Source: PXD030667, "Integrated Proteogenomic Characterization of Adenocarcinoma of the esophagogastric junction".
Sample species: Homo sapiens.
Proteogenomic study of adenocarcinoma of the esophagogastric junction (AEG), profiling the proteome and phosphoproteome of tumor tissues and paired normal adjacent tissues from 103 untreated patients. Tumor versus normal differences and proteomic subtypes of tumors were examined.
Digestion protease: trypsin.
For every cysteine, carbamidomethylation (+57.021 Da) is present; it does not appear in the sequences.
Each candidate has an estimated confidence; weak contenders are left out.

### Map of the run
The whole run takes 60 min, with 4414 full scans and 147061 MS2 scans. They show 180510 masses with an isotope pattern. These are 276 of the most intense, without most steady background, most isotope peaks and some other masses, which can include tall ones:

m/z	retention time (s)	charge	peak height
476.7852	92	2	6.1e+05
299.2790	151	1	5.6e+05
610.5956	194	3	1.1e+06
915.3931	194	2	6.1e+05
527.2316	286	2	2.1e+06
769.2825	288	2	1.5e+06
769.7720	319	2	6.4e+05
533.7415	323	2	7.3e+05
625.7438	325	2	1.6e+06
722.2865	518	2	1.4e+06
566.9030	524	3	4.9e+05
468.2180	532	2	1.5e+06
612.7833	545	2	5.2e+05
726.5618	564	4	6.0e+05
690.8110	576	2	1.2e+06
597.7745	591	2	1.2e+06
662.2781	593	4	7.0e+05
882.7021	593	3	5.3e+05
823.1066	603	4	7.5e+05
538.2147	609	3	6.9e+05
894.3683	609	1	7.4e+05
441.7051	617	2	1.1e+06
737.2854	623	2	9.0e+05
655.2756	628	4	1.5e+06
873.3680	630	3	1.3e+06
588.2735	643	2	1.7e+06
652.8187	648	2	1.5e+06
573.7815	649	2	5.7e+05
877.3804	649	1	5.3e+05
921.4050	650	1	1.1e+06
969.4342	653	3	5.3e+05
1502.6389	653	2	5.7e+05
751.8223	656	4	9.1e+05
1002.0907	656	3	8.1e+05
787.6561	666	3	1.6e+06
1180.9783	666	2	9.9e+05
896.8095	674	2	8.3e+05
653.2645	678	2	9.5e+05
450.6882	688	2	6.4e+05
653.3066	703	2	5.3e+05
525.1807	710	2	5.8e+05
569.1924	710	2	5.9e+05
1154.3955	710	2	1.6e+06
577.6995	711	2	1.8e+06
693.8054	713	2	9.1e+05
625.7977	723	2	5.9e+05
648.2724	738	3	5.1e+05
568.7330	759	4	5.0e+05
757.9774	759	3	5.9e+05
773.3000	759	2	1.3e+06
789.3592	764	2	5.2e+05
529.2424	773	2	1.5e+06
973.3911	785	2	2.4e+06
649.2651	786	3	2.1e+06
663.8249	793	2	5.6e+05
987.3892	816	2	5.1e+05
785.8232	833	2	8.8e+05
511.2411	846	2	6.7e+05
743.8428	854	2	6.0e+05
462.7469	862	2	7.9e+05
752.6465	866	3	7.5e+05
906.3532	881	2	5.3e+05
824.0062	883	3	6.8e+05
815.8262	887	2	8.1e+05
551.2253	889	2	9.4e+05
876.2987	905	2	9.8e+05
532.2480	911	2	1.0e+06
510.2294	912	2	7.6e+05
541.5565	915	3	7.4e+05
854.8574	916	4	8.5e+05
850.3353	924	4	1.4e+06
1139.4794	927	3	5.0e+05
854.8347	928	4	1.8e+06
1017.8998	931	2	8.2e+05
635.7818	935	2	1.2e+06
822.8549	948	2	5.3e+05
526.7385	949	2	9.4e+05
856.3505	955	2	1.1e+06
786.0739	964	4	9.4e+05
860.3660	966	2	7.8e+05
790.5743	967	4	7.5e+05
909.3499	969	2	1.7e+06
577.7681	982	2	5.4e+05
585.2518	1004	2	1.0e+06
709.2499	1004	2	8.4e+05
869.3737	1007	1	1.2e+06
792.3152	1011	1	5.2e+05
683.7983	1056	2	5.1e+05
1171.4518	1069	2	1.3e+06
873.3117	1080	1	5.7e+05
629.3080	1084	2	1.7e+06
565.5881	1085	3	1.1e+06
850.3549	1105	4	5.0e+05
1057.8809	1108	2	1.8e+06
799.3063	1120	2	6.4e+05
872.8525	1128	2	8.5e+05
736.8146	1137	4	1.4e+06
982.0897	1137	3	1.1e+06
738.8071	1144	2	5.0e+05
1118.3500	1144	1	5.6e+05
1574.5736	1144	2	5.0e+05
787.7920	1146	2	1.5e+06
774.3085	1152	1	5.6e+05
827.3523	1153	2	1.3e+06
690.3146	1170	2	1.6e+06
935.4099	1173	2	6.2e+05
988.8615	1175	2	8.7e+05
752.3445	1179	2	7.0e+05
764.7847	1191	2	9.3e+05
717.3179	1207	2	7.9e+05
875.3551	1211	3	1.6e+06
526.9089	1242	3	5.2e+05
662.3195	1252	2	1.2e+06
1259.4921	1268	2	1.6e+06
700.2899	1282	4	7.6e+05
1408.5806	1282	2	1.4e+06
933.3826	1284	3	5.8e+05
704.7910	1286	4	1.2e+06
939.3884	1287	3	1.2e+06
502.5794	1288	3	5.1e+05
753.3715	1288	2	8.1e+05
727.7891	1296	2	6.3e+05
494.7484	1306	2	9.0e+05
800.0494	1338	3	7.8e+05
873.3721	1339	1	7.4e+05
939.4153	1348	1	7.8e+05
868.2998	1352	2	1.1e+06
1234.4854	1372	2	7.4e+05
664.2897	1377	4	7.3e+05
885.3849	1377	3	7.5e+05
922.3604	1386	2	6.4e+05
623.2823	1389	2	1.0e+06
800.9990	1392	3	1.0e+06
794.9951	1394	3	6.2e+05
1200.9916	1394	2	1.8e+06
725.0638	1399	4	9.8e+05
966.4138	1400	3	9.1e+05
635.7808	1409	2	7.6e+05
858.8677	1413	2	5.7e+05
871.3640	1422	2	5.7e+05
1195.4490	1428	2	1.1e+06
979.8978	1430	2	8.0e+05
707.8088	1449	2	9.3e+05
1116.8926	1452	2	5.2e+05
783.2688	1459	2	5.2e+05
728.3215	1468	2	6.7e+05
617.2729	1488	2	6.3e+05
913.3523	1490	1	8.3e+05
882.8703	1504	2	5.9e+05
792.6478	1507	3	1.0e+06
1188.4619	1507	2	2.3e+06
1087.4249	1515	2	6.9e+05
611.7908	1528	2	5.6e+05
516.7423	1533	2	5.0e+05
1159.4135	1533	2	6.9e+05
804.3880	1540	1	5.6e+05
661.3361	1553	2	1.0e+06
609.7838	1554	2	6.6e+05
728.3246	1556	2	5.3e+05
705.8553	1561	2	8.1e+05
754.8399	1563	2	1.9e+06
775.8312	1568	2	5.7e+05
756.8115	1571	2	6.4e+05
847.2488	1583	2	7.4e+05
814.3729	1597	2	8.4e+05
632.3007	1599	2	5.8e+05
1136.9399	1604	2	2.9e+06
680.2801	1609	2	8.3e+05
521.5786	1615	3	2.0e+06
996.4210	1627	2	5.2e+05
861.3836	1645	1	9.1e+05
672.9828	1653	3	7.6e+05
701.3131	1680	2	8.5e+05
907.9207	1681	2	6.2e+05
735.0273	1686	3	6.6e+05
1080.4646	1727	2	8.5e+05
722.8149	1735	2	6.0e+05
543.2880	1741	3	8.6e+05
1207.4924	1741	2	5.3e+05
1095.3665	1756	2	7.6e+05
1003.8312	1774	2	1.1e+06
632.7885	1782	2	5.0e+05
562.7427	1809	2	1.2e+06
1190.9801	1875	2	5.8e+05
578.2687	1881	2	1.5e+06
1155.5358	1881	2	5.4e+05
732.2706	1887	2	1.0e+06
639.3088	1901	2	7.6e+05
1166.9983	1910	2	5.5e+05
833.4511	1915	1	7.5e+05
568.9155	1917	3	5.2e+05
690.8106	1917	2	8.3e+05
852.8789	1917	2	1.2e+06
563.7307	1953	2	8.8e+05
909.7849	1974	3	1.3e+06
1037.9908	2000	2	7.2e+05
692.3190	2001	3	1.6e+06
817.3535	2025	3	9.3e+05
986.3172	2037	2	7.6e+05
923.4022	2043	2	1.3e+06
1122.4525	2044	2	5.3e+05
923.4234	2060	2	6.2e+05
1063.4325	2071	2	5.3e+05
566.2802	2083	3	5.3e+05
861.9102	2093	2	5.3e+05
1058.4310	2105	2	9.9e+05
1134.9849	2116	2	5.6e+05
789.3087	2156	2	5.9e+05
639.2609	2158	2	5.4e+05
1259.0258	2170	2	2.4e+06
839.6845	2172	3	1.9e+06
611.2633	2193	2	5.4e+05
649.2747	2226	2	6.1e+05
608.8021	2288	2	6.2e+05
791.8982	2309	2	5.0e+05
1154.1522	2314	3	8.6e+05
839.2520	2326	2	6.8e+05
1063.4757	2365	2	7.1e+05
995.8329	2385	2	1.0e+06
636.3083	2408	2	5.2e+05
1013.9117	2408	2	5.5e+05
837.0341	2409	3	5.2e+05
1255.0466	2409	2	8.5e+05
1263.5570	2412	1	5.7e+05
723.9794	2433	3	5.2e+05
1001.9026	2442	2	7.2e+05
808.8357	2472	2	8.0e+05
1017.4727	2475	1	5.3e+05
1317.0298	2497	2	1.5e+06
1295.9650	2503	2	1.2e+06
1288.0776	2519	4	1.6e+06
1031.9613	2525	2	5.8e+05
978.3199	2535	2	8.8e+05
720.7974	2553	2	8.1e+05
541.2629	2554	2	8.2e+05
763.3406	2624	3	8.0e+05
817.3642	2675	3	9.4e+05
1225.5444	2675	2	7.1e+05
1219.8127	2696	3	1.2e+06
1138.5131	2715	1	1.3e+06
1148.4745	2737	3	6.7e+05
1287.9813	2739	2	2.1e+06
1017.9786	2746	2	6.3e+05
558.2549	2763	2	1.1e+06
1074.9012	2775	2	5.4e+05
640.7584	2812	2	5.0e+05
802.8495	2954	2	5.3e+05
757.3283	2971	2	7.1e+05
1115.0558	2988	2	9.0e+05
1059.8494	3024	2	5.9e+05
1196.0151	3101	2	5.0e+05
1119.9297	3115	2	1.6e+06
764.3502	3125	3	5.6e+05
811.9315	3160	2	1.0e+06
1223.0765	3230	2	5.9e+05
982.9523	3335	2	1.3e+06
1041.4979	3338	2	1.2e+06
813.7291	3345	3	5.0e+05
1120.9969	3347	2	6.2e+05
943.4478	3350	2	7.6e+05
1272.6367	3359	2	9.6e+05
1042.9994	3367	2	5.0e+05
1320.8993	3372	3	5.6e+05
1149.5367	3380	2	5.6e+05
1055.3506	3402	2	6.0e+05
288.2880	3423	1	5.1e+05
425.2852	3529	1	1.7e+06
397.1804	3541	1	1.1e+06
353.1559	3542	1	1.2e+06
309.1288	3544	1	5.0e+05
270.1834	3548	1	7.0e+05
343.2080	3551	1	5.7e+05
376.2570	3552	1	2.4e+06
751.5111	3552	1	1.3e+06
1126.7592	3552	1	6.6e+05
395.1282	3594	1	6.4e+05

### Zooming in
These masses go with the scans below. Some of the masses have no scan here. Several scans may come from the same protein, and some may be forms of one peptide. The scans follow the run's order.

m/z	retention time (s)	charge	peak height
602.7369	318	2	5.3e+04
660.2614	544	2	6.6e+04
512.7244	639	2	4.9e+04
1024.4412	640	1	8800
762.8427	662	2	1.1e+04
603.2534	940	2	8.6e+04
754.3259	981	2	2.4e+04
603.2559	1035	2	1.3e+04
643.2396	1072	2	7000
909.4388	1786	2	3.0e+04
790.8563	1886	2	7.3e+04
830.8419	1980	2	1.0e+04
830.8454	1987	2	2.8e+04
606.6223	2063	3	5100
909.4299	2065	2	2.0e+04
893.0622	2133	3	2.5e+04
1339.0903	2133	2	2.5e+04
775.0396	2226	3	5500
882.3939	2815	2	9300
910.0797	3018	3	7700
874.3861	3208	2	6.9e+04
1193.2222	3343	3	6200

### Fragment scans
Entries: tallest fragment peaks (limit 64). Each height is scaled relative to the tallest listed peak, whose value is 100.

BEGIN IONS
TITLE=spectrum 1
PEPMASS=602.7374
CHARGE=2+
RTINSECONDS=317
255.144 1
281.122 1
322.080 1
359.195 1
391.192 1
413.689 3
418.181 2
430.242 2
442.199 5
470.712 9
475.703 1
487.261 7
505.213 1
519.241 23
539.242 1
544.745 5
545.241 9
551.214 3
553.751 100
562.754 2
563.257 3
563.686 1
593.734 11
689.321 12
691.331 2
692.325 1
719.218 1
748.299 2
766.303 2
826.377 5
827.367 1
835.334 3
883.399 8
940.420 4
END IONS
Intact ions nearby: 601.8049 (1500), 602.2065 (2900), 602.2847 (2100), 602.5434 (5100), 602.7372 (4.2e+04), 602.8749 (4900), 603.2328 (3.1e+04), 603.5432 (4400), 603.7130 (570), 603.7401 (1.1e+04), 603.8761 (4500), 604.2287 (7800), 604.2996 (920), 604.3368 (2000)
Annotated peaks: 430.242 (y4); 487.261 (y5 +G); 689.321 (y7 +SD); 826.377 (y8 +H); 413.689 (y8^2+); 883.399 (y9 +G); 442.199 (y9^2+); 940.420 (y10 +G); 470.712 (y10^2+); 519.241 (y11^2+ +P); 322.080 (b3 +S(ph)PG); 255.144 (y2-NH3); 281.122 (b4-H3PO4); 418.181 (b5-H3PO4); 505.213 (b6-H3PO4); 748.299 (b9-H3PO4); 835.334 (b10-H3PO4); 553.751 (precursor-H3PO4^2+); 593.734 (precursor-H2O^2+)
Possible peptides: {"S(ph)PGGHSDGASPR": 0.99}
From: Tensin-2 (TNS2, Q63HR2)

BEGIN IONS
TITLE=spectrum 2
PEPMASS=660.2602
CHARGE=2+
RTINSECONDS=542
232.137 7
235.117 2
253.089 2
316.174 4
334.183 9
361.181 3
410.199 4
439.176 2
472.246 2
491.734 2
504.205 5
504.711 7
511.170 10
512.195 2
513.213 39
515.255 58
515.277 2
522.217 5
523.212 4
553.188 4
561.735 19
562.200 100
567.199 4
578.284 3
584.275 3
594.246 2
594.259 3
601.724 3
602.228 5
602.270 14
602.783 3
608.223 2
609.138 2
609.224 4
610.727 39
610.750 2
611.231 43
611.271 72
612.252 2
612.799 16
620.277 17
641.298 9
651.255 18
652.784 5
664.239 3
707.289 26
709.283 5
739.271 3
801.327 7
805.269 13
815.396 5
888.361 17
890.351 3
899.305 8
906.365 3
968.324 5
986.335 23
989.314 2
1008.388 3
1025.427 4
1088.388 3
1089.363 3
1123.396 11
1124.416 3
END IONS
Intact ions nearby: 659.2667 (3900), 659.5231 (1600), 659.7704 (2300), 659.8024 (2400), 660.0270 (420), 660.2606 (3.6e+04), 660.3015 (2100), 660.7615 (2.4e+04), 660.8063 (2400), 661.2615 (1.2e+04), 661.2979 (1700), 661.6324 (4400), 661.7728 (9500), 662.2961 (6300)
Annotated peaks: 232.137 (y2 +GR); 361.181 (y3 +E); 515.255 (y5 +PG); 739.271 (y7 +GS(ph)); 899.305 (y8 +C); 986.335 (y9 +S); 1123.396 (y10 +H); 562.200 (y10^2+); 610.727 (y11^2+ +P); 334.183 (b3 +VPH); 805.269 (b7); 1088.388 (b10 +PGE); 584.275 (y6-H3PO4); 664.239 (y6-H2O); 641.298 (y7-H3PO4); 801.327 (y8-H3PO4); 888.361 (y9-H3PO4); 968.324 (y9-H2O); 1025.427 (y10-H3PO4); 513.213 (y10-H3PO4^2+); 553.188 (y10-H2O^2+); 561.735 (y11-H3PO4^2+); 601.724 (y11-H2O^2+); 316.174 (b3-H2O); 707.289 (b7-H3PO4); 611.271 (precursor-H3PO4^2+); 651.255 (precursor-H2O^2+); 235.117 (int PH); 611.231 (y11^2+ 13C)
Possible peptides: {"VPHSCGS(ph)PGEGR": 0.99}
From: Tensin-2 (TNS2, Q63HR2)

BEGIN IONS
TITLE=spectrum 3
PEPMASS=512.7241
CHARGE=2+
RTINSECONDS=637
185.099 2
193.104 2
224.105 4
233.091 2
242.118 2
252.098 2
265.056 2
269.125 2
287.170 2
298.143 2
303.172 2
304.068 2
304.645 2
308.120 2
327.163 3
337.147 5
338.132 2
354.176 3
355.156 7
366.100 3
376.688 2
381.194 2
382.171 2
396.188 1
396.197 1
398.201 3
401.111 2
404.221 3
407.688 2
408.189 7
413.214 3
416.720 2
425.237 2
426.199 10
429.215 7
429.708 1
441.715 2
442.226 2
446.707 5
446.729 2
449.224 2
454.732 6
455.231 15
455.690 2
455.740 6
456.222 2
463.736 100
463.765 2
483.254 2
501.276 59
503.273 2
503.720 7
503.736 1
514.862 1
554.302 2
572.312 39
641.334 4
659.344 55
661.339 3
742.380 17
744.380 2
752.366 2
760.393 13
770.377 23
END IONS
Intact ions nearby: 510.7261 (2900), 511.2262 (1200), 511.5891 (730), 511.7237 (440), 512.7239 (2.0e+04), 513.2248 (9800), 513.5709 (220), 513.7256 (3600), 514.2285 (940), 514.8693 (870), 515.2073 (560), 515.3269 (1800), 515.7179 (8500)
Annotated peaks: 303.172 (y2 +QR); 404.221 (y3 +T); 501.276 (y4 +P); 572.312 (y5 +A); 659.344 (y6 +S); 760.393 (y7 +T); 265.056 (b2 +S(ph)P); 366.100 (b3 +T); 554.302 (y5-H2O); 641.334 (y6-H2O); 742.380 (y7-H2O); 355.156 (b4-H3PO4); 426.199 (b5-H3PO4); 752.366 (b8-H3PO4); 463.736 (precursor-H3PO4^2+); 503.720 (precursor-H2O^2+); 327.163 (int PTQ); 398.201 (int APTQ)
Possible peptides: {"S(ph)PTSAPTQR": 0.99}
From: Tensin-2 (TNS2, Q63HR2)

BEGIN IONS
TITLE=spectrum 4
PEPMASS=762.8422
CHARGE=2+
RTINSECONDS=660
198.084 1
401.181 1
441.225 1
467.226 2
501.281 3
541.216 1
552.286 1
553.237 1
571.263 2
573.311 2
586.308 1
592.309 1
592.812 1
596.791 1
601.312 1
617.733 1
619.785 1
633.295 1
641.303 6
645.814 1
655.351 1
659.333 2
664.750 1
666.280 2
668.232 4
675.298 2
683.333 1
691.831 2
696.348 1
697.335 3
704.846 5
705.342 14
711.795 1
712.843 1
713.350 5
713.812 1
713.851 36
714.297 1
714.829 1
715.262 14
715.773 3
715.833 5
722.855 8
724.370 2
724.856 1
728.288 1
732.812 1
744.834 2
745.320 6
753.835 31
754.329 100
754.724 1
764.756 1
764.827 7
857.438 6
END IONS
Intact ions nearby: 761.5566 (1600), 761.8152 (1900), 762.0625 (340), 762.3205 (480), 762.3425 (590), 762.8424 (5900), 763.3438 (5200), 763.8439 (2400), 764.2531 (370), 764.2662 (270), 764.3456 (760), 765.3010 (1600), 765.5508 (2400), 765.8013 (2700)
Annotated peaks: 501.281 (y4); 857.438 (y8); 641.303 (y11^2+ +TRS(ph)); 668.232 (b5); 592.309 (y11-H3PO4^2+); 713.851 (precursor-H3PO4^2+); 753.835 (precursor-H2O^2+); 754.329 (precursor-NH3^2+); 592.812 (y11-H3PO4^2+ 13C)
Possible peptides: {"QDTRS(ph)PTSAPTQR": 0.70, "QDT(ph)RSPTSAPTQR": 0.10}
Same sequence; the site is what is uncertain.
From: Tensin-2 (TNS2, Q63HR2)

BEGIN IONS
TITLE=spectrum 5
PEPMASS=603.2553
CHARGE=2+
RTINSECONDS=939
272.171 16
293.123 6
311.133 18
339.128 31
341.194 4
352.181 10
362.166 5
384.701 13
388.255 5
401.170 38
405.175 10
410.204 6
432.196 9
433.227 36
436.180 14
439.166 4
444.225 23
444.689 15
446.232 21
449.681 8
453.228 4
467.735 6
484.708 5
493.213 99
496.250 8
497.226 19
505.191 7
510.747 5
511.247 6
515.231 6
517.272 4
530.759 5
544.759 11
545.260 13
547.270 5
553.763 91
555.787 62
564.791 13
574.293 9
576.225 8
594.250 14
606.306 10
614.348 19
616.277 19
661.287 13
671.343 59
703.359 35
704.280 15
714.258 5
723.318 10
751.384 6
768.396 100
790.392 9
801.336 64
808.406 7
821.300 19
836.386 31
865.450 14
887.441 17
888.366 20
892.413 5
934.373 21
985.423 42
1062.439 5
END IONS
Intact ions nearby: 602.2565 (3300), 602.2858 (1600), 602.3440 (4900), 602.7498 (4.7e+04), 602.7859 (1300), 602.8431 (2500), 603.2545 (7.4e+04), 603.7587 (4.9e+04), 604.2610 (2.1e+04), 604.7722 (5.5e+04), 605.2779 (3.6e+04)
Annotated peaks: 272.171 (y2 +PR); 439.166 (y3 +S(ph)); 576.225 (y4 +H); 704.280 (y6 +GA); 801.336 (y7 +P); 401.170 (y7^2+); 888.366 (y8 +S); 444.689 (y8^2+); 985.423 (y9 +P); 493.213 (y9^2+); 405.175 (b4); 341.194 (y3-H3PO4); 606.306 (y6-H3PO4); 703.359 (y7-H3PO4); 352.181 (y7-H3PO4^2+); 790.392 (y8-H3PO4); 436.180 (y8-NH3^2+); 887.441 (y9-H3PO4); 444.225 (y9-H3PO4^2+); 594.250 (precursor-H2O^2+); 410.204 (int PSPGA)
Possible peptides: {"GYPSPGAHS(ph)PR": 0.99}
From: Tensin-2 (TNS2, Q63HR2)

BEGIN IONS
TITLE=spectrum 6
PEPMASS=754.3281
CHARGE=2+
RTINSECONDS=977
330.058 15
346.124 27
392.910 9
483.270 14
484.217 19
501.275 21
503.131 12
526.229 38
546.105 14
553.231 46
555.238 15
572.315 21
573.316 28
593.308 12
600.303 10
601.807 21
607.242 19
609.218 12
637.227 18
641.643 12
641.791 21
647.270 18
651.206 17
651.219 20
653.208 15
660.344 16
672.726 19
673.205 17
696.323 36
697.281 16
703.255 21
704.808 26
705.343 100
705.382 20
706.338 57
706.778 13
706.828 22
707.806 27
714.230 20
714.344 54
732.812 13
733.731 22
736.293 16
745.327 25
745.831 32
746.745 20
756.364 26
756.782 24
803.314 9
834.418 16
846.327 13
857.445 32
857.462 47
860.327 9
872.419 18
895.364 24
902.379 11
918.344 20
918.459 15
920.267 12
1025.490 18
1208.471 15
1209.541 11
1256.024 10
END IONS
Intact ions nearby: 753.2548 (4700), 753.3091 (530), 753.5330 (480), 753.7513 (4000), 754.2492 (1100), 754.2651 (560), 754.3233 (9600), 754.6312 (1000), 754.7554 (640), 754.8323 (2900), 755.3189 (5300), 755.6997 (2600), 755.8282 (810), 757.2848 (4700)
Annotated peaks: 501.275 (y4); 572.315 (y5 +A); 857.445 (y8 +PTS); 484.217 (b4); 651.219 (b5 +S(ph)); 483.270 (y4-H2O); 553.231 (b5-H3PO4); 918.344 (b8-H2O); 705.343 (precursor-H3PO4^2+); 745.327 (precursor-H2O^2+); 745.831 (precursor-NH3^2+)
Possible peptides: {"(pyro)-QDTRS(ph)PTSAPTQR": 0.90}
From: Tensin-2 (TNS2, Q63HR2)

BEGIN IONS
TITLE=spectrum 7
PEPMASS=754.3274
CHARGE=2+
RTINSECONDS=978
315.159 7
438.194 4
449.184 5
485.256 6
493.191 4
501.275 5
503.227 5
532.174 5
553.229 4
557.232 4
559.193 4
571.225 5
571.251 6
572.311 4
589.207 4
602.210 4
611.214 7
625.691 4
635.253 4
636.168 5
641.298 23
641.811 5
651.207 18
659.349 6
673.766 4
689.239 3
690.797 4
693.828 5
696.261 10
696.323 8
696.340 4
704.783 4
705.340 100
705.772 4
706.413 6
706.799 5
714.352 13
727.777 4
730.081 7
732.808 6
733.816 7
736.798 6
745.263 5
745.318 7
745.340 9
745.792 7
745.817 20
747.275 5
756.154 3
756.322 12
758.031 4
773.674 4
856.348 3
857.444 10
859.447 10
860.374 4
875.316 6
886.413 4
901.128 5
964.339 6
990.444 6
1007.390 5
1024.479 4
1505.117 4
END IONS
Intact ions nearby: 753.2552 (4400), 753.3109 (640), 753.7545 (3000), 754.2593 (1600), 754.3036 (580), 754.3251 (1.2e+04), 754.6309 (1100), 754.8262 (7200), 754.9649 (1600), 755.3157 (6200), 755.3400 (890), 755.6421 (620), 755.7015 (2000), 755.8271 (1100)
Same precursor as scan 6 and at about the same time. Shared peaks include that scan's b5, y4, y5 and y8.
Annotated peaks: 501.275 (y4); 572.311 (y5 +A); 659.349 (y6 +S); 857.444 (y8 +PT); 641.298 (y11^2+ +TRS(ph)); 651.207 (b5); 1007.390 (b9); 553.229 (b5-H3PO4); 705.340 (precursor-H3PO4^2+); 745.318 (precursor-H2O^2+); 745.817 (precursor-NH3^2+)
Possible peptides: {"(pyro)-QDTRS(ph)PTSAPTQR": 0.80, "(pyro)-QDT(ph)RSPTSAPTQR": 0.10}
Same sequence; the site is what is uncertain.
From: Tensin-2 (TNS2, Q63HR2)

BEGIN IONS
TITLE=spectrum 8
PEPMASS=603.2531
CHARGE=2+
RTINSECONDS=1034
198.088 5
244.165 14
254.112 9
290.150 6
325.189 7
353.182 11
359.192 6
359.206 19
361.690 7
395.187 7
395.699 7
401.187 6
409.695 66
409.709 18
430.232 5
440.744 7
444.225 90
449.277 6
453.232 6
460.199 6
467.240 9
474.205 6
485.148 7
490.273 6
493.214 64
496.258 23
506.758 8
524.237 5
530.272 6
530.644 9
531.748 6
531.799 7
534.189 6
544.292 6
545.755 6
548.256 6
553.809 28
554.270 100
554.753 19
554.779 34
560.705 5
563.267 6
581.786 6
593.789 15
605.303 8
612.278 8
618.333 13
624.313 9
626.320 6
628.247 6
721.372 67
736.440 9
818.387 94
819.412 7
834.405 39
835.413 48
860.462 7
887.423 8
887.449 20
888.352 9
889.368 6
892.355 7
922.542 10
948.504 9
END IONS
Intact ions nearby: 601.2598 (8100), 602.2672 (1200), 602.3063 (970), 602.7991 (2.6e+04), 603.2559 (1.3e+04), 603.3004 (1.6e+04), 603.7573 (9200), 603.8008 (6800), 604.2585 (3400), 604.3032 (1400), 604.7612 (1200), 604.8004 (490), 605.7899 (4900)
Annotated peaks: 359.206 (y3 +SPR); 496.258 (y4 +H); 624.313 (y6 +GA); 721.372 (y7 +P); 493.214 (y9^2+ +PS(ph)); 485.148 (b4); 395.699 (y8-H3PO4^2+); 887.449 (y9-H3PO4); 444.225 (y9-H3PO4^2+); 612.278 (b7-H3PO4); 290.150 (a3); 554.270 (precursor-H3PO4^2+)
Possible peptides: {"GYPS(ph)PGAHSPR": 0.99}
From: Tensin-2 (TNS2, Q63HR2)

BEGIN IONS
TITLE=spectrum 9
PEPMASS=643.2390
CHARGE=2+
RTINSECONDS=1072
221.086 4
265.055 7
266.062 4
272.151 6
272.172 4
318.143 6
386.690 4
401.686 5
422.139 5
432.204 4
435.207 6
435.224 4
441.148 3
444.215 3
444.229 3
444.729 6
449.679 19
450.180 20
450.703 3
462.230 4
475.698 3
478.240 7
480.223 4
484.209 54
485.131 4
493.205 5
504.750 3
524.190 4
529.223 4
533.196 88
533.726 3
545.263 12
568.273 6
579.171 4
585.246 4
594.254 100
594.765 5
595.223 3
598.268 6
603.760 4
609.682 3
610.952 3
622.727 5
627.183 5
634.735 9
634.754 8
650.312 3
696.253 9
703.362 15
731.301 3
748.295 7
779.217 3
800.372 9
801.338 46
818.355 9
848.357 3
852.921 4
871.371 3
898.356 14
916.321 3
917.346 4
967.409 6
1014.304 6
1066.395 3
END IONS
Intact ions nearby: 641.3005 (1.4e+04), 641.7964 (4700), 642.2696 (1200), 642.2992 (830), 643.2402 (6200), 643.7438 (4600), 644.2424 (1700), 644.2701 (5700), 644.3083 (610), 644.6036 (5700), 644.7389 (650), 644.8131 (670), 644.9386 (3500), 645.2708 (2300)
Compared with scan 5, this peptide measures about 79.97 Da heavier. The peaks in common include that scan's y2 and y7. Shifted by that mass, divided by the ion's charge: scan 5's y9^2+ to 533.196.
Annotated peaks: 272.172 (y2 +PR); 801.338 (y7); 533.196 (y9^2+ +PS(ph)); 318.143 (b3 +GYP); 1014.304 (b9); 422.139 (y3-NH3); 703.362 (y7-H3PO4); 967.409 (y9-H3PO4); 484.209 (y9-H3PO4^2+); 524.190 (y9-H2O^2+); 916.321 (b9-H3PO4); 594.254 (precursor-H3PO4^2+); 265.055 (int PS(ph))
Possible peptides: {"GYPS(ph)PGAHS(ph)PR": 0.90}
From: Tensin-2 (TNS2, Q63HR2)

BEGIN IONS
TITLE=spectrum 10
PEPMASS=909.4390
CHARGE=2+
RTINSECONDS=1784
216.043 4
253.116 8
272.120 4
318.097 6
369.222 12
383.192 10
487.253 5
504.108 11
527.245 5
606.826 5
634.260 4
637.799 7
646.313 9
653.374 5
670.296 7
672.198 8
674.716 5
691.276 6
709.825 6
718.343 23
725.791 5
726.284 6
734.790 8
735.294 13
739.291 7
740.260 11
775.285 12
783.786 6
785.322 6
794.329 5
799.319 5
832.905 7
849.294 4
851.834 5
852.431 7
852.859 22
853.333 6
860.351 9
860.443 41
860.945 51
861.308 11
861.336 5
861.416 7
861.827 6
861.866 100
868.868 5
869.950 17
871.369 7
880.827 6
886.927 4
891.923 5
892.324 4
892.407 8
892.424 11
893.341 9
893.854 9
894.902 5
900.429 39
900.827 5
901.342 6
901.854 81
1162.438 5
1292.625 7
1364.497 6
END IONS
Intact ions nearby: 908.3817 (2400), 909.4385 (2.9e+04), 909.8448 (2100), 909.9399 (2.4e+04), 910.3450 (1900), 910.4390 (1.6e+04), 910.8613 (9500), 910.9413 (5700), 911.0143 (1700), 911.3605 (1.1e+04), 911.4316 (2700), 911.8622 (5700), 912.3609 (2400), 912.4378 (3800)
Annotated peaks: 369.222 (y3 +PPR); 653.374 (y5 +QR); 646.313 (y10^2+); 718.343 (y12^2+ +GS); 383.192 (b4); 527.245 (b6 +GS); 637.799 (y10-NH3^2+); 709.825 (y12-NH3^2+); 860.443 (precursor-H3PO4^2+); 900.429 (precursor-H2O^2+); 860.945 (precursor-H3PO4^2+ 13C)
Possible peptides: {"GPLDGSPY(ph)AQVQRPPR": 0.90}
From: Tensin-2 (TNS2, Q63HR2)

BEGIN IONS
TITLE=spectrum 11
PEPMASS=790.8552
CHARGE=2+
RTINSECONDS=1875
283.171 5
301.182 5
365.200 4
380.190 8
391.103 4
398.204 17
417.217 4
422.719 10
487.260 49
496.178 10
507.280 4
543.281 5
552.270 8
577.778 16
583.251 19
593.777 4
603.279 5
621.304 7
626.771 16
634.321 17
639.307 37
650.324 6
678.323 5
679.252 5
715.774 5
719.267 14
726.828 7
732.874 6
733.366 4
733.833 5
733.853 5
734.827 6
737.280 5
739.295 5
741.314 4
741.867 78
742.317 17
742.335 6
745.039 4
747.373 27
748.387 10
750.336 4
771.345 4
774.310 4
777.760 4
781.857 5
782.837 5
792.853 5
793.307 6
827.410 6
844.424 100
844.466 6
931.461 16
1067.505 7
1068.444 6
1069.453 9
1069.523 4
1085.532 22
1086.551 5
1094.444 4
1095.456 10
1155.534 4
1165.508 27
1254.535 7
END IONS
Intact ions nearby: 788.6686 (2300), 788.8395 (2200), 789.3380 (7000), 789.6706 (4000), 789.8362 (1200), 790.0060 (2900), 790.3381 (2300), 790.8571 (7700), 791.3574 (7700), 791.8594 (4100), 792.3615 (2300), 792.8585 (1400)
Annotated peaks: 487.260 (y4); 650.324 (y5 +Y); 747.373 (y6 +P); 844.424 (y7 +P); 422.719 (y7^2+); 931.461 (y8 +S); 1085.532 (y10 +PG); 543.281 (y10^2+); 626.771 (y11^2+ +S(ph)); 726.828 (y13^2+ +SI); 496.178 (b5); 737.280 (b8 +PGS); 1094.444 (b11 +PPY); 827.410 (y7-NH3); 577.778 (y11-H3PO4^2+); 634.321 (y12-H3PO4^2+); 398.204 (b5-H3PO4); 552.270 (b7-H3PO4); 639.307 (b8-H3PO4); 719.267 (b8-H2O); 741.867 (precursor-H3PO4^2+); 781.857 (precursor-H2O^2+)
Possible peptides: {"AGSIS(ph)PGSPPYPQSR": 0.99}
From: Tensin-2 (TNS2, Q63HR2)

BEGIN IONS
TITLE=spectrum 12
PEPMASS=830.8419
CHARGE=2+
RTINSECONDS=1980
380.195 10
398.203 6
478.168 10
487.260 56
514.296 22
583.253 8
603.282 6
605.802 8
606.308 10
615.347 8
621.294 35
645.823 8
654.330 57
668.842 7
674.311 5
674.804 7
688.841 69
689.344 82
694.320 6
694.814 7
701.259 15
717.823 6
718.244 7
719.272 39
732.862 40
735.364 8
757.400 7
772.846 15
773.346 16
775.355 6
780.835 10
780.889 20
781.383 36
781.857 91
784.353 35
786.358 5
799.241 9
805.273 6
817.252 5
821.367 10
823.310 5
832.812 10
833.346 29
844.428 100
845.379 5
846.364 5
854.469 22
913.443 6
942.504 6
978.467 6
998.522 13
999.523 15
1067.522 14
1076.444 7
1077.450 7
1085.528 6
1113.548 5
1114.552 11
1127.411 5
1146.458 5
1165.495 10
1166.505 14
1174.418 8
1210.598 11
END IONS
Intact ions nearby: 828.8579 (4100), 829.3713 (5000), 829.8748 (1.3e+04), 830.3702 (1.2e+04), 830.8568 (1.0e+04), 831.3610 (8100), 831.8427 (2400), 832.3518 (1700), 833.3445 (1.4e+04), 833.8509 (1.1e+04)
Compared with scan 11, this peptide measures about 79.97 Da heavier. Shared peaks include that scan's y4 and y7. Moved by the same mass: that scan's b8 to 817.252, b11 to 1174.418, y10 to 1165.495.
Annotated peaks: 487.260 (y4); 844.428 (y7 +PPY); 1165.495 (y10 +PGS(ph)); 583.253 (y10^2+); 817.252 (b8); 1174.418 (b11 +PPY); 913.443 (y8-H3PO4); 1067.522 (y10-H3PO4); 674.311 (y12-H3PO4^2+); 717.823 (y13-H3PO4^2+); 398.203 (b5-H3PO4); 478.168 (b5-H2O); 719.272 (b8-H3PO4); 799.241 (b8-H2O); 1076.444 (b11-H3PO4); 781.857 (precursor-H3PO4^2+); 1077.450 (b11-H3PO4 13C); 1166.505 (y10 13C)
Possible peptides: {"AGSIS(ph)PGS(ph)PPYPQSR": 0.75, "AGS(ph)ISPGS(ph)PPYPQSR": 0.15}
Same sequence; the site is what is uncertain.
From: Tensin-2 (TNS2, Q63HR2)

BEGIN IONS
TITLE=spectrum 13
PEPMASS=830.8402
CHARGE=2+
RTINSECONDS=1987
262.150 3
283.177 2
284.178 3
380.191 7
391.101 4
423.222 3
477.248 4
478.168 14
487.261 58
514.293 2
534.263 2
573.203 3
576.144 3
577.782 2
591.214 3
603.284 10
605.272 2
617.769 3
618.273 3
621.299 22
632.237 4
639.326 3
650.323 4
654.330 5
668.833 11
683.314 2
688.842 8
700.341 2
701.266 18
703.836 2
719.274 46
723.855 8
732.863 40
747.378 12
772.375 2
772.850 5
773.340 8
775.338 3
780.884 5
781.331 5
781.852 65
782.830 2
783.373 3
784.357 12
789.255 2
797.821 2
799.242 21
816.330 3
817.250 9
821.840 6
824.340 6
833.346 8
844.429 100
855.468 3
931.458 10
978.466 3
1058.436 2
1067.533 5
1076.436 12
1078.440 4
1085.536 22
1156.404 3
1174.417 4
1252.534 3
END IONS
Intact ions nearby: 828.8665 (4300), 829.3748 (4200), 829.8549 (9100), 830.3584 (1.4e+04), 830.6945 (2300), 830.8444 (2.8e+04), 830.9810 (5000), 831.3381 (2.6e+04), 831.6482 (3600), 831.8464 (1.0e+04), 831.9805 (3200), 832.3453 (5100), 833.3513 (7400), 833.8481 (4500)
Relative to scan 11, this peptide measures about 79.97 Da heavier. Shared peaks include that scan's y4, y5, y6, y7, y8 and y10. Shifted by that mass: scan 11's b5 to 576.144, b8 to 817.250, b11 to 1174.417.
Annotated peaks: 262.150 (y2 +SR); 487.261 (y4 +PQ); 650.323 (y5 +Y); 747.378 (y6 +P); 844.429 (y7 +P); 931.458 (y8 +S); 1085.536 (y10 +PG); 1252.534 (y11 +S(ph)); 683.314 (y12^2+ +I); 576.144 (b5); 817.250 (b8 +PGS); 1174.417 (b11 +PPY); 1067.533 (y10-H2O); 534.263 (y10-H2O^2+); 577.782 (y11-H3PO4^2+); 617.769 (y11-H2O^2+); 478.168 (b5-H3PO4); 632.237 (b7-H3PO4); 719.274 (b8-H3PO4); 799.242 (b8-H2O); 816.330 (b9-H3PO4); 1076.436 (b11-H3PO4); 1156.404 (b11-H2O); 789.255 (a8); 781.852 (precursor-H3PO4^2+); 821.840 (precursor-H2O^2+); 618.273 (y11-H2O^2+ 13C)
Possible peptides: {"AGS(ph)IS(ph)PGSPPYPQSR": 0.99}
From: Tensin-2 (TNS2, Q63HR2)

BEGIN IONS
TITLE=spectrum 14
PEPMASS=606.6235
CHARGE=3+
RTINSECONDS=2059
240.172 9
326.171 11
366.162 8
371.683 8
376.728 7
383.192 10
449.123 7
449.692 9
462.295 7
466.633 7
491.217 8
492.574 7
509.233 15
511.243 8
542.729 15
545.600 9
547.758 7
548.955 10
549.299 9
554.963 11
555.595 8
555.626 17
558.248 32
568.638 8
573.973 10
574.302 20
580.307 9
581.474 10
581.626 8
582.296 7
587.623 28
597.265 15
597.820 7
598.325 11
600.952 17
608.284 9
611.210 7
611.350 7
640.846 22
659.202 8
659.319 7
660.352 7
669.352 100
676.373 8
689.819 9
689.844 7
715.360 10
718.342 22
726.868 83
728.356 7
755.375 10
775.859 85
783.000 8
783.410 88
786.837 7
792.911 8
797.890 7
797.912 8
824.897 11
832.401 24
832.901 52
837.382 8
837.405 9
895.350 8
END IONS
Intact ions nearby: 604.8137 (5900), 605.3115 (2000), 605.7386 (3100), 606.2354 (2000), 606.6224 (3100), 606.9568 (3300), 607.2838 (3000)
Annotated peaks: 376.728 (y6^2+); 689.844 (y11^2+); 718.342 (y12^2+ +G); 775.859 (y13^2+ +D); 832.401 (y14^2+ +L); 587.623 (y15^3+ +P); 383.192 (b4); 549.299 (y9-NH3^2+); 597.820 (y10-NH3^2+); 640.846 (y11-H3PO4^2+); 669.352 (y12-H3PO4^2+); 726.868 (y13-H3PO4^2+); 783.410 (y14-H3PO4^2+); 509.233 (b6-H3PO4); 240.172 (a3); 573.973 (precursor-H3PO4^3+); 600.952 (precursor-NH3^3+); 326.171 (int PLD); 574.302 (precursor-H3PO4^3+ 13C)
Possible peptides: {"GPLDGS(ph)PYAQVQRPPR": 0.90}
From: Tensin-2 (TNS2, Q63HR2)

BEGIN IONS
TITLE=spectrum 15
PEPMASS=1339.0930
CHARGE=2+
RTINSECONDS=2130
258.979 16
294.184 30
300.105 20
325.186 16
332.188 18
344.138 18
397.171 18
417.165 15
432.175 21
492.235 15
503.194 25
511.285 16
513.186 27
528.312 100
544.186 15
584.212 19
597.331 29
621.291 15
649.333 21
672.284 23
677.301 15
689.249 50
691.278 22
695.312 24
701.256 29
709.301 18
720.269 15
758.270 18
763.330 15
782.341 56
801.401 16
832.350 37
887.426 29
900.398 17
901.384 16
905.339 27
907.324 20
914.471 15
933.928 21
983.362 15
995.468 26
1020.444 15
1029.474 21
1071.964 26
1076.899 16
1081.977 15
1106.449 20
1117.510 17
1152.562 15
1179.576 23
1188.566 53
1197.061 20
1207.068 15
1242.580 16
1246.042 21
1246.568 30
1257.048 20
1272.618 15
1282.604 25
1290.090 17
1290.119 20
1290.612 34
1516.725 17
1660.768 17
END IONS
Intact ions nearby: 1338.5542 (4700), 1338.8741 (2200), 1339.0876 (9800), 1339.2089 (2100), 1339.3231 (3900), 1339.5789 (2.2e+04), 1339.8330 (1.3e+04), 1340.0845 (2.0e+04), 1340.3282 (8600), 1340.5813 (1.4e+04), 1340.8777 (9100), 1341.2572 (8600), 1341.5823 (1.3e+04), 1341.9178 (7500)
Annotated peaks: 332.188 (y3 +QGK); 528.312 (y5 +PV); 695.312 (y6 +S(ph)); 782.341 (y7 +S); 1020.444 (y9 +HT); 1117.510 (y22^2+); 1246.042 (y24^2+ +PC); 689.249 (b7); 905.339 (b9 +SE); 511.285 (y5-NH3); 597.331 (y6-H3PO4); 677.301 (y6-H2O); 1029.474 (y20-H2O^2+); 1197.061 (y24-H3PO4^2+); 584.212 (b6-H2O); 758.270 (b8-H2O); 1257.048 (b25-H2O^2+); 1290.119 (precursor-H3PO4^2+); 325.186 (int PVQ); 1290.612 (precursor-H3PO4^2+ 13C)
Possible peptides: {"DAPCSASSELSGPSTPLHTSS(ph)PVQGK": 0.85}
From: Tensin-2 (TNS2, Q63HR2)

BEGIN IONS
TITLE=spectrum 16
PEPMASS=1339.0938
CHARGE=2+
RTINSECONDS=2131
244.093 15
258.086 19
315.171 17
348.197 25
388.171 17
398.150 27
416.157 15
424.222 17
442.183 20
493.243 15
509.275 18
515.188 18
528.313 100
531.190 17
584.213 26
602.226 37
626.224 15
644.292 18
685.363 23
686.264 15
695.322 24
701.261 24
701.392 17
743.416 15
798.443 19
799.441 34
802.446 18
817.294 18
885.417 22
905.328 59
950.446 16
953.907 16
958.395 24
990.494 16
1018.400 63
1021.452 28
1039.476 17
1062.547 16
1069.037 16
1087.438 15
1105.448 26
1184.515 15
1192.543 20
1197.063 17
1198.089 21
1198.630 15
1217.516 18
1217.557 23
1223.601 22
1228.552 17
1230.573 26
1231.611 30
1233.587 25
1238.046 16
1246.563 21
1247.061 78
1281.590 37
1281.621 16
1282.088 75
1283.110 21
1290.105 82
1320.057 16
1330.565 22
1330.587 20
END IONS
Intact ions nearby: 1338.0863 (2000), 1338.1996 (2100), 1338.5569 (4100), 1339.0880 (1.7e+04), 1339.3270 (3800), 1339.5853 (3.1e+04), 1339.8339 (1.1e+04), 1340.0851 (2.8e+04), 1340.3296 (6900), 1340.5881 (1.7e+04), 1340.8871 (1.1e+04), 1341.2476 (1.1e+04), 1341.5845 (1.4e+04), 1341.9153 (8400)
Same precursor as scan 15 and at about the same time. The peaks in common include that scan's b9, y5 and y6.
Annotated peaks: 528.313 (y5); 695.322 (y6 +S(ph)); 1230.573 (y11); 1281.590 (y25^2+); 531.190 (b5); 602.226 (b6 +A); 905.328 (b9 +SSE); 1018.400 (b10 +L); 1105.448 (b11 +S); 315.171 (y3-NH3); 1197.063 (y24-H3PO4^2+); 584.213 (b6-H2O); 1087.438 (b11-H2O); 1290.105 (precursor-H3PO4^2+); 1330.587 (precursor-NH3^2+); 1282.088 (y25^2+ 13C)
Possible peptides: {"DAPCSASSELSGPSTPLHTSS(ph)PVQGK": 0.65, "DAPCSASSELSGPSTPLHTS(ph)SPVQGK": 0.10, "DAPCSASSELSGPSTPLHT(ph)SSPVQGK": 0.10}
Same sequence; the site is what is uncertain.
From: Tensin-2 (TNS2, Q63HR2)

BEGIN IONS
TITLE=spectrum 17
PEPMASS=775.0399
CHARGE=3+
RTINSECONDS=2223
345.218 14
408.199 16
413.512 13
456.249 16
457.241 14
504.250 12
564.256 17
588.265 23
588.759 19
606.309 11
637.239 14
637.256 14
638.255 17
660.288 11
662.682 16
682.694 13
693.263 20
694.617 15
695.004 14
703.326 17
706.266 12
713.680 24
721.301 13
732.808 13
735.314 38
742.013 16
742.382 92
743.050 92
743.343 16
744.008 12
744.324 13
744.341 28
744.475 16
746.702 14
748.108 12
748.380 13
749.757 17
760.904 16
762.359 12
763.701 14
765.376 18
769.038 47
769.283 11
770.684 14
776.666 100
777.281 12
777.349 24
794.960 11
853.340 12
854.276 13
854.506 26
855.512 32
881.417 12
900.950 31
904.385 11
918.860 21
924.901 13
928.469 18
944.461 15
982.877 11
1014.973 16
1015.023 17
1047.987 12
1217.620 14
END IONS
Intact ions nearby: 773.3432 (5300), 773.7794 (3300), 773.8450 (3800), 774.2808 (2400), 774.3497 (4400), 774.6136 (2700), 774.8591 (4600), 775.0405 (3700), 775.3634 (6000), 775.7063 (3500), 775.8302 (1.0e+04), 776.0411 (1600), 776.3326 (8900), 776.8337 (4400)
Annotated peaks: 345.218 (y3 +GLR); 854.506 (y8); 1217.620 (y11 +S(ph)PV); 900.950 (y17^2+); 944.461 (y18^2+ +S); 713.680 (y21^3+ +GGH); 638.255 (b7); 853.340 (b10 +GAS); 637.256 (b13^2+ +PRS(ph)); 735.314 (b15^2+ +PV); 588.265 (b13-H3PO4^2+); 742.382 (precursor-H3PO4^3+); 769.038 (precursor-H2O^3+)
Possible peptides: {"SPGGHSDGASPRS(ph)PVPTTLPGLR": 0.90}
From: Tensin-2 (TNS2, Q63HR2)

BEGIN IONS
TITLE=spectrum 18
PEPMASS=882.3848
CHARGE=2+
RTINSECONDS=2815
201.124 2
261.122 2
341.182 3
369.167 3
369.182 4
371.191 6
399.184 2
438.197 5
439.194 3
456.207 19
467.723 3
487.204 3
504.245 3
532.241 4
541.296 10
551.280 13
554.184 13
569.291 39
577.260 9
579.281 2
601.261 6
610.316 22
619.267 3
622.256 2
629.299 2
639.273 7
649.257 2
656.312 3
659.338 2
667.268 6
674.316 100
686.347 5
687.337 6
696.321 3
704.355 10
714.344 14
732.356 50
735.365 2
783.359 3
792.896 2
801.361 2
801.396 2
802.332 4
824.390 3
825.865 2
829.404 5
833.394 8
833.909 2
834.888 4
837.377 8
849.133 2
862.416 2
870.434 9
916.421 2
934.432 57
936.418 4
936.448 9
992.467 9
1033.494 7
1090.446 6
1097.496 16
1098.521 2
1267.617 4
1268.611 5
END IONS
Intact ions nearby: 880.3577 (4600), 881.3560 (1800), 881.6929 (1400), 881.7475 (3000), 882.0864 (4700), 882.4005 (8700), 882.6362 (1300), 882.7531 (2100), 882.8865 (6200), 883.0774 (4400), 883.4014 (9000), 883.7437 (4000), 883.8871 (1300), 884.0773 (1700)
Annotated peaks: 577.260 (y5); 674.316 (y6 +P); 837.377 (y7 +Y); 934.432 (y8 +P); 467.723 (y8^2+); 1097.496 (y9 +Y); 201.124 (b2 +SL); 554.184 (b5 +S(ph)EG); 667.268 (b6 +L); 1090.446 (b9 +YPY); 610.316 (y6-CH4SO); 656.312 (y6-H2O); 870.434 (y8-CH4SO); 916.421 (y8-H2O); 1033.494 (y9-CH4SO); 399.184 (b4-H3PO4); 456.207 (b5-H3PO4); 569.291 (b6-H3PO4); 649.257 (b6-H2O); 732.356 (b7-H3PO4); 829.404 (b8-H3PO4); 992.467 (b9-H3PO4); 639.273 (a6); 833.394 (precursor-H3PO4^2+); 261.122 (int YP)
Possible peptides: {"SLS(ph)EGLYPYPPEM(ox)GK": 0.75, "S(ph)LSEGLYPYPPEM(ox)GK": 0.20}
Same sequence; the site is what is uncertain.
From: Tensin-2 (TNS2, Q63HR2)

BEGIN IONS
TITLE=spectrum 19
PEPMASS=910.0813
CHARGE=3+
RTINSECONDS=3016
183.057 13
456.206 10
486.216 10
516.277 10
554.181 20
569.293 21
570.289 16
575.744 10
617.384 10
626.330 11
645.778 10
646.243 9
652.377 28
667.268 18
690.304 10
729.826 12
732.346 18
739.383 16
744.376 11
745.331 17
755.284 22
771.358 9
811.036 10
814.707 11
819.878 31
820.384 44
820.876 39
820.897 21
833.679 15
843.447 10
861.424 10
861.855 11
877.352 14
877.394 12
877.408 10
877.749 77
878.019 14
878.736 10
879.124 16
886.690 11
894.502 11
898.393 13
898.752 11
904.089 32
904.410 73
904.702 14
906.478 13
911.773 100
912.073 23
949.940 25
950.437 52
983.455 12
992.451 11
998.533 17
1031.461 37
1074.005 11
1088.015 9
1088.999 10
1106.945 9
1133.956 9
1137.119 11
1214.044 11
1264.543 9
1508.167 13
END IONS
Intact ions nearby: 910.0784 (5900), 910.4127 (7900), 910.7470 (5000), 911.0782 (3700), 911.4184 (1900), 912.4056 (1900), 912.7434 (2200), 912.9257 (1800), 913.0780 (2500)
Annotated peaks: 983.455 (y9); 771.358 (y14^2+); 819.878 (y15^2+ +P); 949.940 (y17^2+ +PY); 1031.461 (y18^2+ +Y); 1088.015 (y19^2+ +L); 554.181 (b5); 667.268 (b6 +L); 456.206 (b5-H3PO4); 569.293 (b6-H3PO4); 732.346 (b7-H3PO4); 877.408 (precursor-H3PO4^3+); 904.410 (precursor-NH3^3+); 820.384 (y15^2+ 13C); 950.437 (y17^2+ 13C)
Possible peptides: {"S(ph)LSEGLYPYPPEM(ox)GKPATGDFGYR": 0.50, "SLS(ph)EGLYPYPPEM(ox)GKPATGDFGYR": 0.40}
Same sequence; the site is what is uncertain.
From: Tensin-2 (TNS2, Q63HR2)

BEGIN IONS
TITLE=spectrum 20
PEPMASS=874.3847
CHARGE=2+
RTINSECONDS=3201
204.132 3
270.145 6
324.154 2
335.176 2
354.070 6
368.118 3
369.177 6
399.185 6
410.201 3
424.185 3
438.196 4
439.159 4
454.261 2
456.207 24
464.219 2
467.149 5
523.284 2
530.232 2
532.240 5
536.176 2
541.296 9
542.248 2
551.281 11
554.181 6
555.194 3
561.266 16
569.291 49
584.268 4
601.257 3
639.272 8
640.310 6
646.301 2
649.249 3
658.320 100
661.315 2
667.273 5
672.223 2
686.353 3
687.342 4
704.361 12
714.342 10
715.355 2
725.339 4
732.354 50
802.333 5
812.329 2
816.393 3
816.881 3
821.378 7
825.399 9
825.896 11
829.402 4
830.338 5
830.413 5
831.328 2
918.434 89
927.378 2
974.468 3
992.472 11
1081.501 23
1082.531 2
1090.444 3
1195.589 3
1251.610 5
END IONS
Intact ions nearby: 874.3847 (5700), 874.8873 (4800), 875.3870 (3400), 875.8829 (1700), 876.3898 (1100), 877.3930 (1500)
Annotated peaks: 204.132 (y2 +GK); 335.176 (y3 +M); 464.219 (y4 +E); 561.266 (y5 +P); 658.320 (y6 +P); 821.378 (y7 +Y); 918.434 (y8 +P); 1081.501 (y9 +Y); 1251.610 (y11 +GL); 368.118 (b3 +SLS(ph)); 554.181 (b5 +EG); 667.273 (b6 +L); 830.338 (b7 +Y); 927.378 (b8 +P); 1090.444 (b9 +Y); 640.310 (y6-H2O); 532.240 (y9-H2O^2+); 725.339 (y13-H3PO4^2+); 270.145 (b3-H3PO4); 399.185 (b4-H3PO4); 456.207 (b5-H3PO4); 536.176 (b5-H2O); 569.291 (b6-H3PO4); 649.249 (b6-H2O); 732.354 (b7-H3PO4); 812.329 (b7-H2O); 829.402 (b8-H3PO4); 992.472 (b9-H3PO4); 639.272 (a6); 802.333 (a7); 825.399 (precursor-H3PO4^2+); 324.154 (int PPE); 354.070 (int S(ph)EG); 424.185 (int YPY); 467.149 (int LS(ph)EG); 584.268 (int PYPPE); 825.896 (precursor-H3PO4^2+ 13C)
Possible peptides: {"SLS(ph)EGLYPYPPEMGK": 0.65, "S(ph)LSEGLYPYPPEMGK": 0.30}
Same sequence; the site is what is uncertain.
From: Tensin-2 (TNS2, Q63HR2)

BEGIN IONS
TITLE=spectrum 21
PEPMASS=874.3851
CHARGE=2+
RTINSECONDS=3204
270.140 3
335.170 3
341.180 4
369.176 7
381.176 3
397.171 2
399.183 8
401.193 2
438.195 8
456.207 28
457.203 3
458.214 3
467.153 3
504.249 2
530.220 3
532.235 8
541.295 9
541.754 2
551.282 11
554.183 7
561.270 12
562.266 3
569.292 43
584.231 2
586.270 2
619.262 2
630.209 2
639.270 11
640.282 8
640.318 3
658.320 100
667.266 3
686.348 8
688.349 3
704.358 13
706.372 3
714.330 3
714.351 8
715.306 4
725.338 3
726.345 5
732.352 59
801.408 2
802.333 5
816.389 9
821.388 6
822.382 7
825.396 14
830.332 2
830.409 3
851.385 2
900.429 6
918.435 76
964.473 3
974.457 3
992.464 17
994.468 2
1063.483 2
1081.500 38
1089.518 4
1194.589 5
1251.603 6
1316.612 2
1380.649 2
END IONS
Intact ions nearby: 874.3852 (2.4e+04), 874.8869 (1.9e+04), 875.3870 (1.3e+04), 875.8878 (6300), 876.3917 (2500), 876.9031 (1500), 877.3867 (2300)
Annotated peaks: 335.170 (y3 +MGK); 561.270 (y5 +PE); 658.320 (y6 +P); 821.388 (y7 +Y); 918.435 (y8 +P); 1081.500 (y9 +Y); 1194.589 (y10 +L); 1251.603 (y11 +G); 1380.649 (y12 +E); 554.183 (b5); 667.266 (b6 +L); 830.332 (b7 +Y); 640.318 (y6-H2O); 900.429 (y8-H2O); 1063.483 (y9-H2O); 725.338 (y13-H3PO4^2+); 270.140 (b3-H3PO4); 399.183 (b4-H3PO4); 456.207 (b5-H3PO4); 569.292 (b6-H3PO4); 732.352 (b7-H3PO4); 992.464 (b9-H3PO4); 1089.518 (b10-H3PO4); 639.270 (a6); 802.333 (a7); 825.396 (precursor-H3PO4^2+); 467.153 (int LS(ph)EG); 715.306 (int PYPPEM)
Possible peptides: {"SLS(ph)EGLYPYPPEMGK": 0.65, "S(ph)LSEGLYPYPPEMGK": 0.35}
Same sequence; the site is what is uncertain.
From: Tensin-2 (TNS2, Q63HR2)

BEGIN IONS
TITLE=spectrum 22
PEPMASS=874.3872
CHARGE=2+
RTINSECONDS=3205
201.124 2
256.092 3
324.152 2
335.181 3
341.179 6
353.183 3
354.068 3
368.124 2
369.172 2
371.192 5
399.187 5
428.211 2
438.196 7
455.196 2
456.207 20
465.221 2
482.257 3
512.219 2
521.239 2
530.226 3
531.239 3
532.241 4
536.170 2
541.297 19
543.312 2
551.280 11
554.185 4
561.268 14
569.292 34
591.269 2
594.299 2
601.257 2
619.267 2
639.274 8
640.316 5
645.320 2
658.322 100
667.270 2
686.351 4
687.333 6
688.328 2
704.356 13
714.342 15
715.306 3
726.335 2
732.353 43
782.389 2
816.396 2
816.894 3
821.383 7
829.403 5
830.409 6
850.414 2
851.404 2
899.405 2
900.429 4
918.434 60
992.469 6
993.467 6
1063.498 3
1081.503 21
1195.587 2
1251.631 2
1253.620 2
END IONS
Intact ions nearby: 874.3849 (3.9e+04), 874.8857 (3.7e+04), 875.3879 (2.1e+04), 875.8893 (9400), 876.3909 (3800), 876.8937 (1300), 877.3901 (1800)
Annotated peaks: 335.181 (y3 +MGK); 561.268 (y5 +PE); 658.322 (y6 +P); 821.383 (y7 +Y); 918.434 (y8 +P); 1081.503 (y9 +Y); 1251.631 (y11 +GL); 201.124 (b2 +SL); 368.124 (b3 +S(ph)); 554.185 (b5 +EG); 667.270 (b6 +L); 640.316 (y6-H2O); 900.429 (y8-H2O); 1063.498 (y9-H2O); 532.241 (y9-H2O^2+); 399.187 (b4-H3PO4); 456.207 (b5-H3PO4); 536.170 (b5-H2O); 569.292 (b6-H3PO4); 732.353 (b7-H3PO4); 829.403 (b8-H3PO4); 992.469 (b9-H3PO4); 639.274 (a6); 354.068 (int S(ph)EG); 455.196 (int PPEM); 512.219 (int PPEMG); 521.239 (int YPYP); 993.467 (b9-H3PO4 13C)
Possible peptides: {"SLS(ph)EGLYPYPPEMGK": 0.85, "S(ph)LSEGLYPYPPEMGK": 0.10}
Same sequence; the site is what is uncertain.
From: Tensin-2 (TNS2, Q63HR2)

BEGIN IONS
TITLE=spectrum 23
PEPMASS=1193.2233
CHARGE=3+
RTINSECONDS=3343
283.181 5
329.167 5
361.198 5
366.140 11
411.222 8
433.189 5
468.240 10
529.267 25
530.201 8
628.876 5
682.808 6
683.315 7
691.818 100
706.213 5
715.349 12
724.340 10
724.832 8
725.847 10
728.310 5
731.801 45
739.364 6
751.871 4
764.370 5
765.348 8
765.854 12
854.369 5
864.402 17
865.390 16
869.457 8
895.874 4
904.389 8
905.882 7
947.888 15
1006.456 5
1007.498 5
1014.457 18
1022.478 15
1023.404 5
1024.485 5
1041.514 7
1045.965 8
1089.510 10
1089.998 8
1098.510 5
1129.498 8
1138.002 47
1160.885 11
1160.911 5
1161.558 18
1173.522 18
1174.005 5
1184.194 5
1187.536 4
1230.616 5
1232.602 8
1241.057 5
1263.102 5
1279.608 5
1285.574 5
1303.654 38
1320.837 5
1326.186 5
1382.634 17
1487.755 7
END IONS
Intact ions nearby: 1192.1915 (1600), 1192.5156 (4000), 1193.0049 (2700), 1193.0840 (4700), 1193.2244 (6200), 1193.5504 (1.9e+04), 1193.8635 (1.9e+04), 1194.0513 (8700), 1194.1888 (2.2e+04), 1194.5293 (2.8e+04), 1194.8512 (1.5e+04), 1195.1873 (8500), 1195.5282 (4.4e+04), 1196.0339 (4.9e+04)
Annotated peaks: 529.267 (y4); 715.349 (y5 +W); 1014.457 (y8 +PSD); 1285.574 (y11 +PSS); 1382.634 (y12 +P); 691.818 (y12^2+); 765.348 (y13^2+ +F); 864.402 (y15^2+ +PT); 947.888 (y16^2+ +S(ph)); 1045.965 (y18^2+ +PV); 1138.002 (y20^2+ +PS); 1173.522 (y21^2+ +A); 411.222 (b4); 739.364 (b8); 1022.478 (b11 +GPE); 1232.602 (b13 +PL); 1303.654 (b14 +A); 1487.755 (b16 +PS); 682.808 (y12-H2O^2+); 683.315 (y12-NH3^2+); 1129.498 (y20-NH3^2+); 1187.536 (precursor-NH3^3+); 765.854 (y13^2+ 13C)
Possible peptides: {"APELPSGSGPEPLAPSPVS(ph)PTFPPSSPSDWPQER": 0.85}
From: Tensin-2 (TNS2, Q63HR2)

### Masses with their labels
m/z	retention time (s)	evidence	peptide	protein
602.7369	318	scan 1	S(ph)PGGHSDGASPR	TNS2
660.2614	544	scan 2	VPHSCGS(ph)PGEGR	TNS2
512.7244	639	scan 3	S(ph)PTSAPTQR	TNS2
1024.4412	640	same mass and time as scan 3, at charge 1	S(ph)PTSAPTQR	TNS2
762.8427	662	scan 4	QDTRS(ph)PTSAPTQR (site uncertain)	TNS2
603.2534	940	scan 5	GYPSPGAHS(ph)PR	TNS2
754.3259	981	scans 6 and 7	(pyro)-QDTRS(ph)PTSAPTQR	TNS2
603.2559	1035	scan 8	GYPS(ph)PGAHSPR	TNS2
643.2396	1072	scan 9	GYPS(ph)PGAHS(ph)PR	TNS2
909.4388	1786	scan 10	GPLDGSPY(ph)AQVQRPPR	TNS2
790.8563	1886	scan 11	AGSIS(ph)PGSPPYPQSR	TNS2
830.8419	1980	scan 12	AGSIS(ph)PGS(ph)PPYPQSR (site uncertain)	TNS2
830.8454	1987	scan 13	AGS(ph)IS(ph)PGSPPYPQSR	TNS2
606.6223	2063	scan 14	GPLDGS(ph)PYAQVQRPPR	TNS2
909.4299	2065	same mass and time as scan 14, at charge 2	GPLDGS(ph)PYAQVQRPPR	TNS2
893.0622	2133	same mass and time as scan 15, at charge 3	DAPCSASSELSGPSTPLHTSS(ph)PVQGK	TNS2
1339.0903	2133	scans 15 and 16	DAPCSASSELSGPSTPLHTSS(ph)PVQGK	TNS2
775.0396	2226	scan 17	SPGGHSDGASPRS(ph)PVPTTLPGLR	TNS2
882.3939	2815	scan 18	SLS(ph)EGLYPYPPEM(ox)GK (site uncertain)	TNS2
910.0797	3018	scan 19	S(ph)LSEGLYPYPPEM(ox)GKPATGDFGYR (site uncertain)	TNS2
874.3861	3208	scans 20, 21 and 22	SLS(ph)EGLYPYPPEMGK (site uncertain)	TNS2
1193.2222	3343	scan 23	APELPSGSGPEPLAPSPVS(ph)PTFPPSSPSDWPQER	TNS2

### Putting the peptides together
- Scans 1, 2, 3, 4, 5, 6, 7, 8, 9, 10, 11, 12, 13, 14, 15, 16, 17, 18, 19, 20, 21, 22 and 23: 12 peptides of Tensin-2 (TNS2, Q63HR2). These scans cover residues 476-491, 646-669, 805-842, 896-921, 927-939 and 957-1013 of its 1409 residues.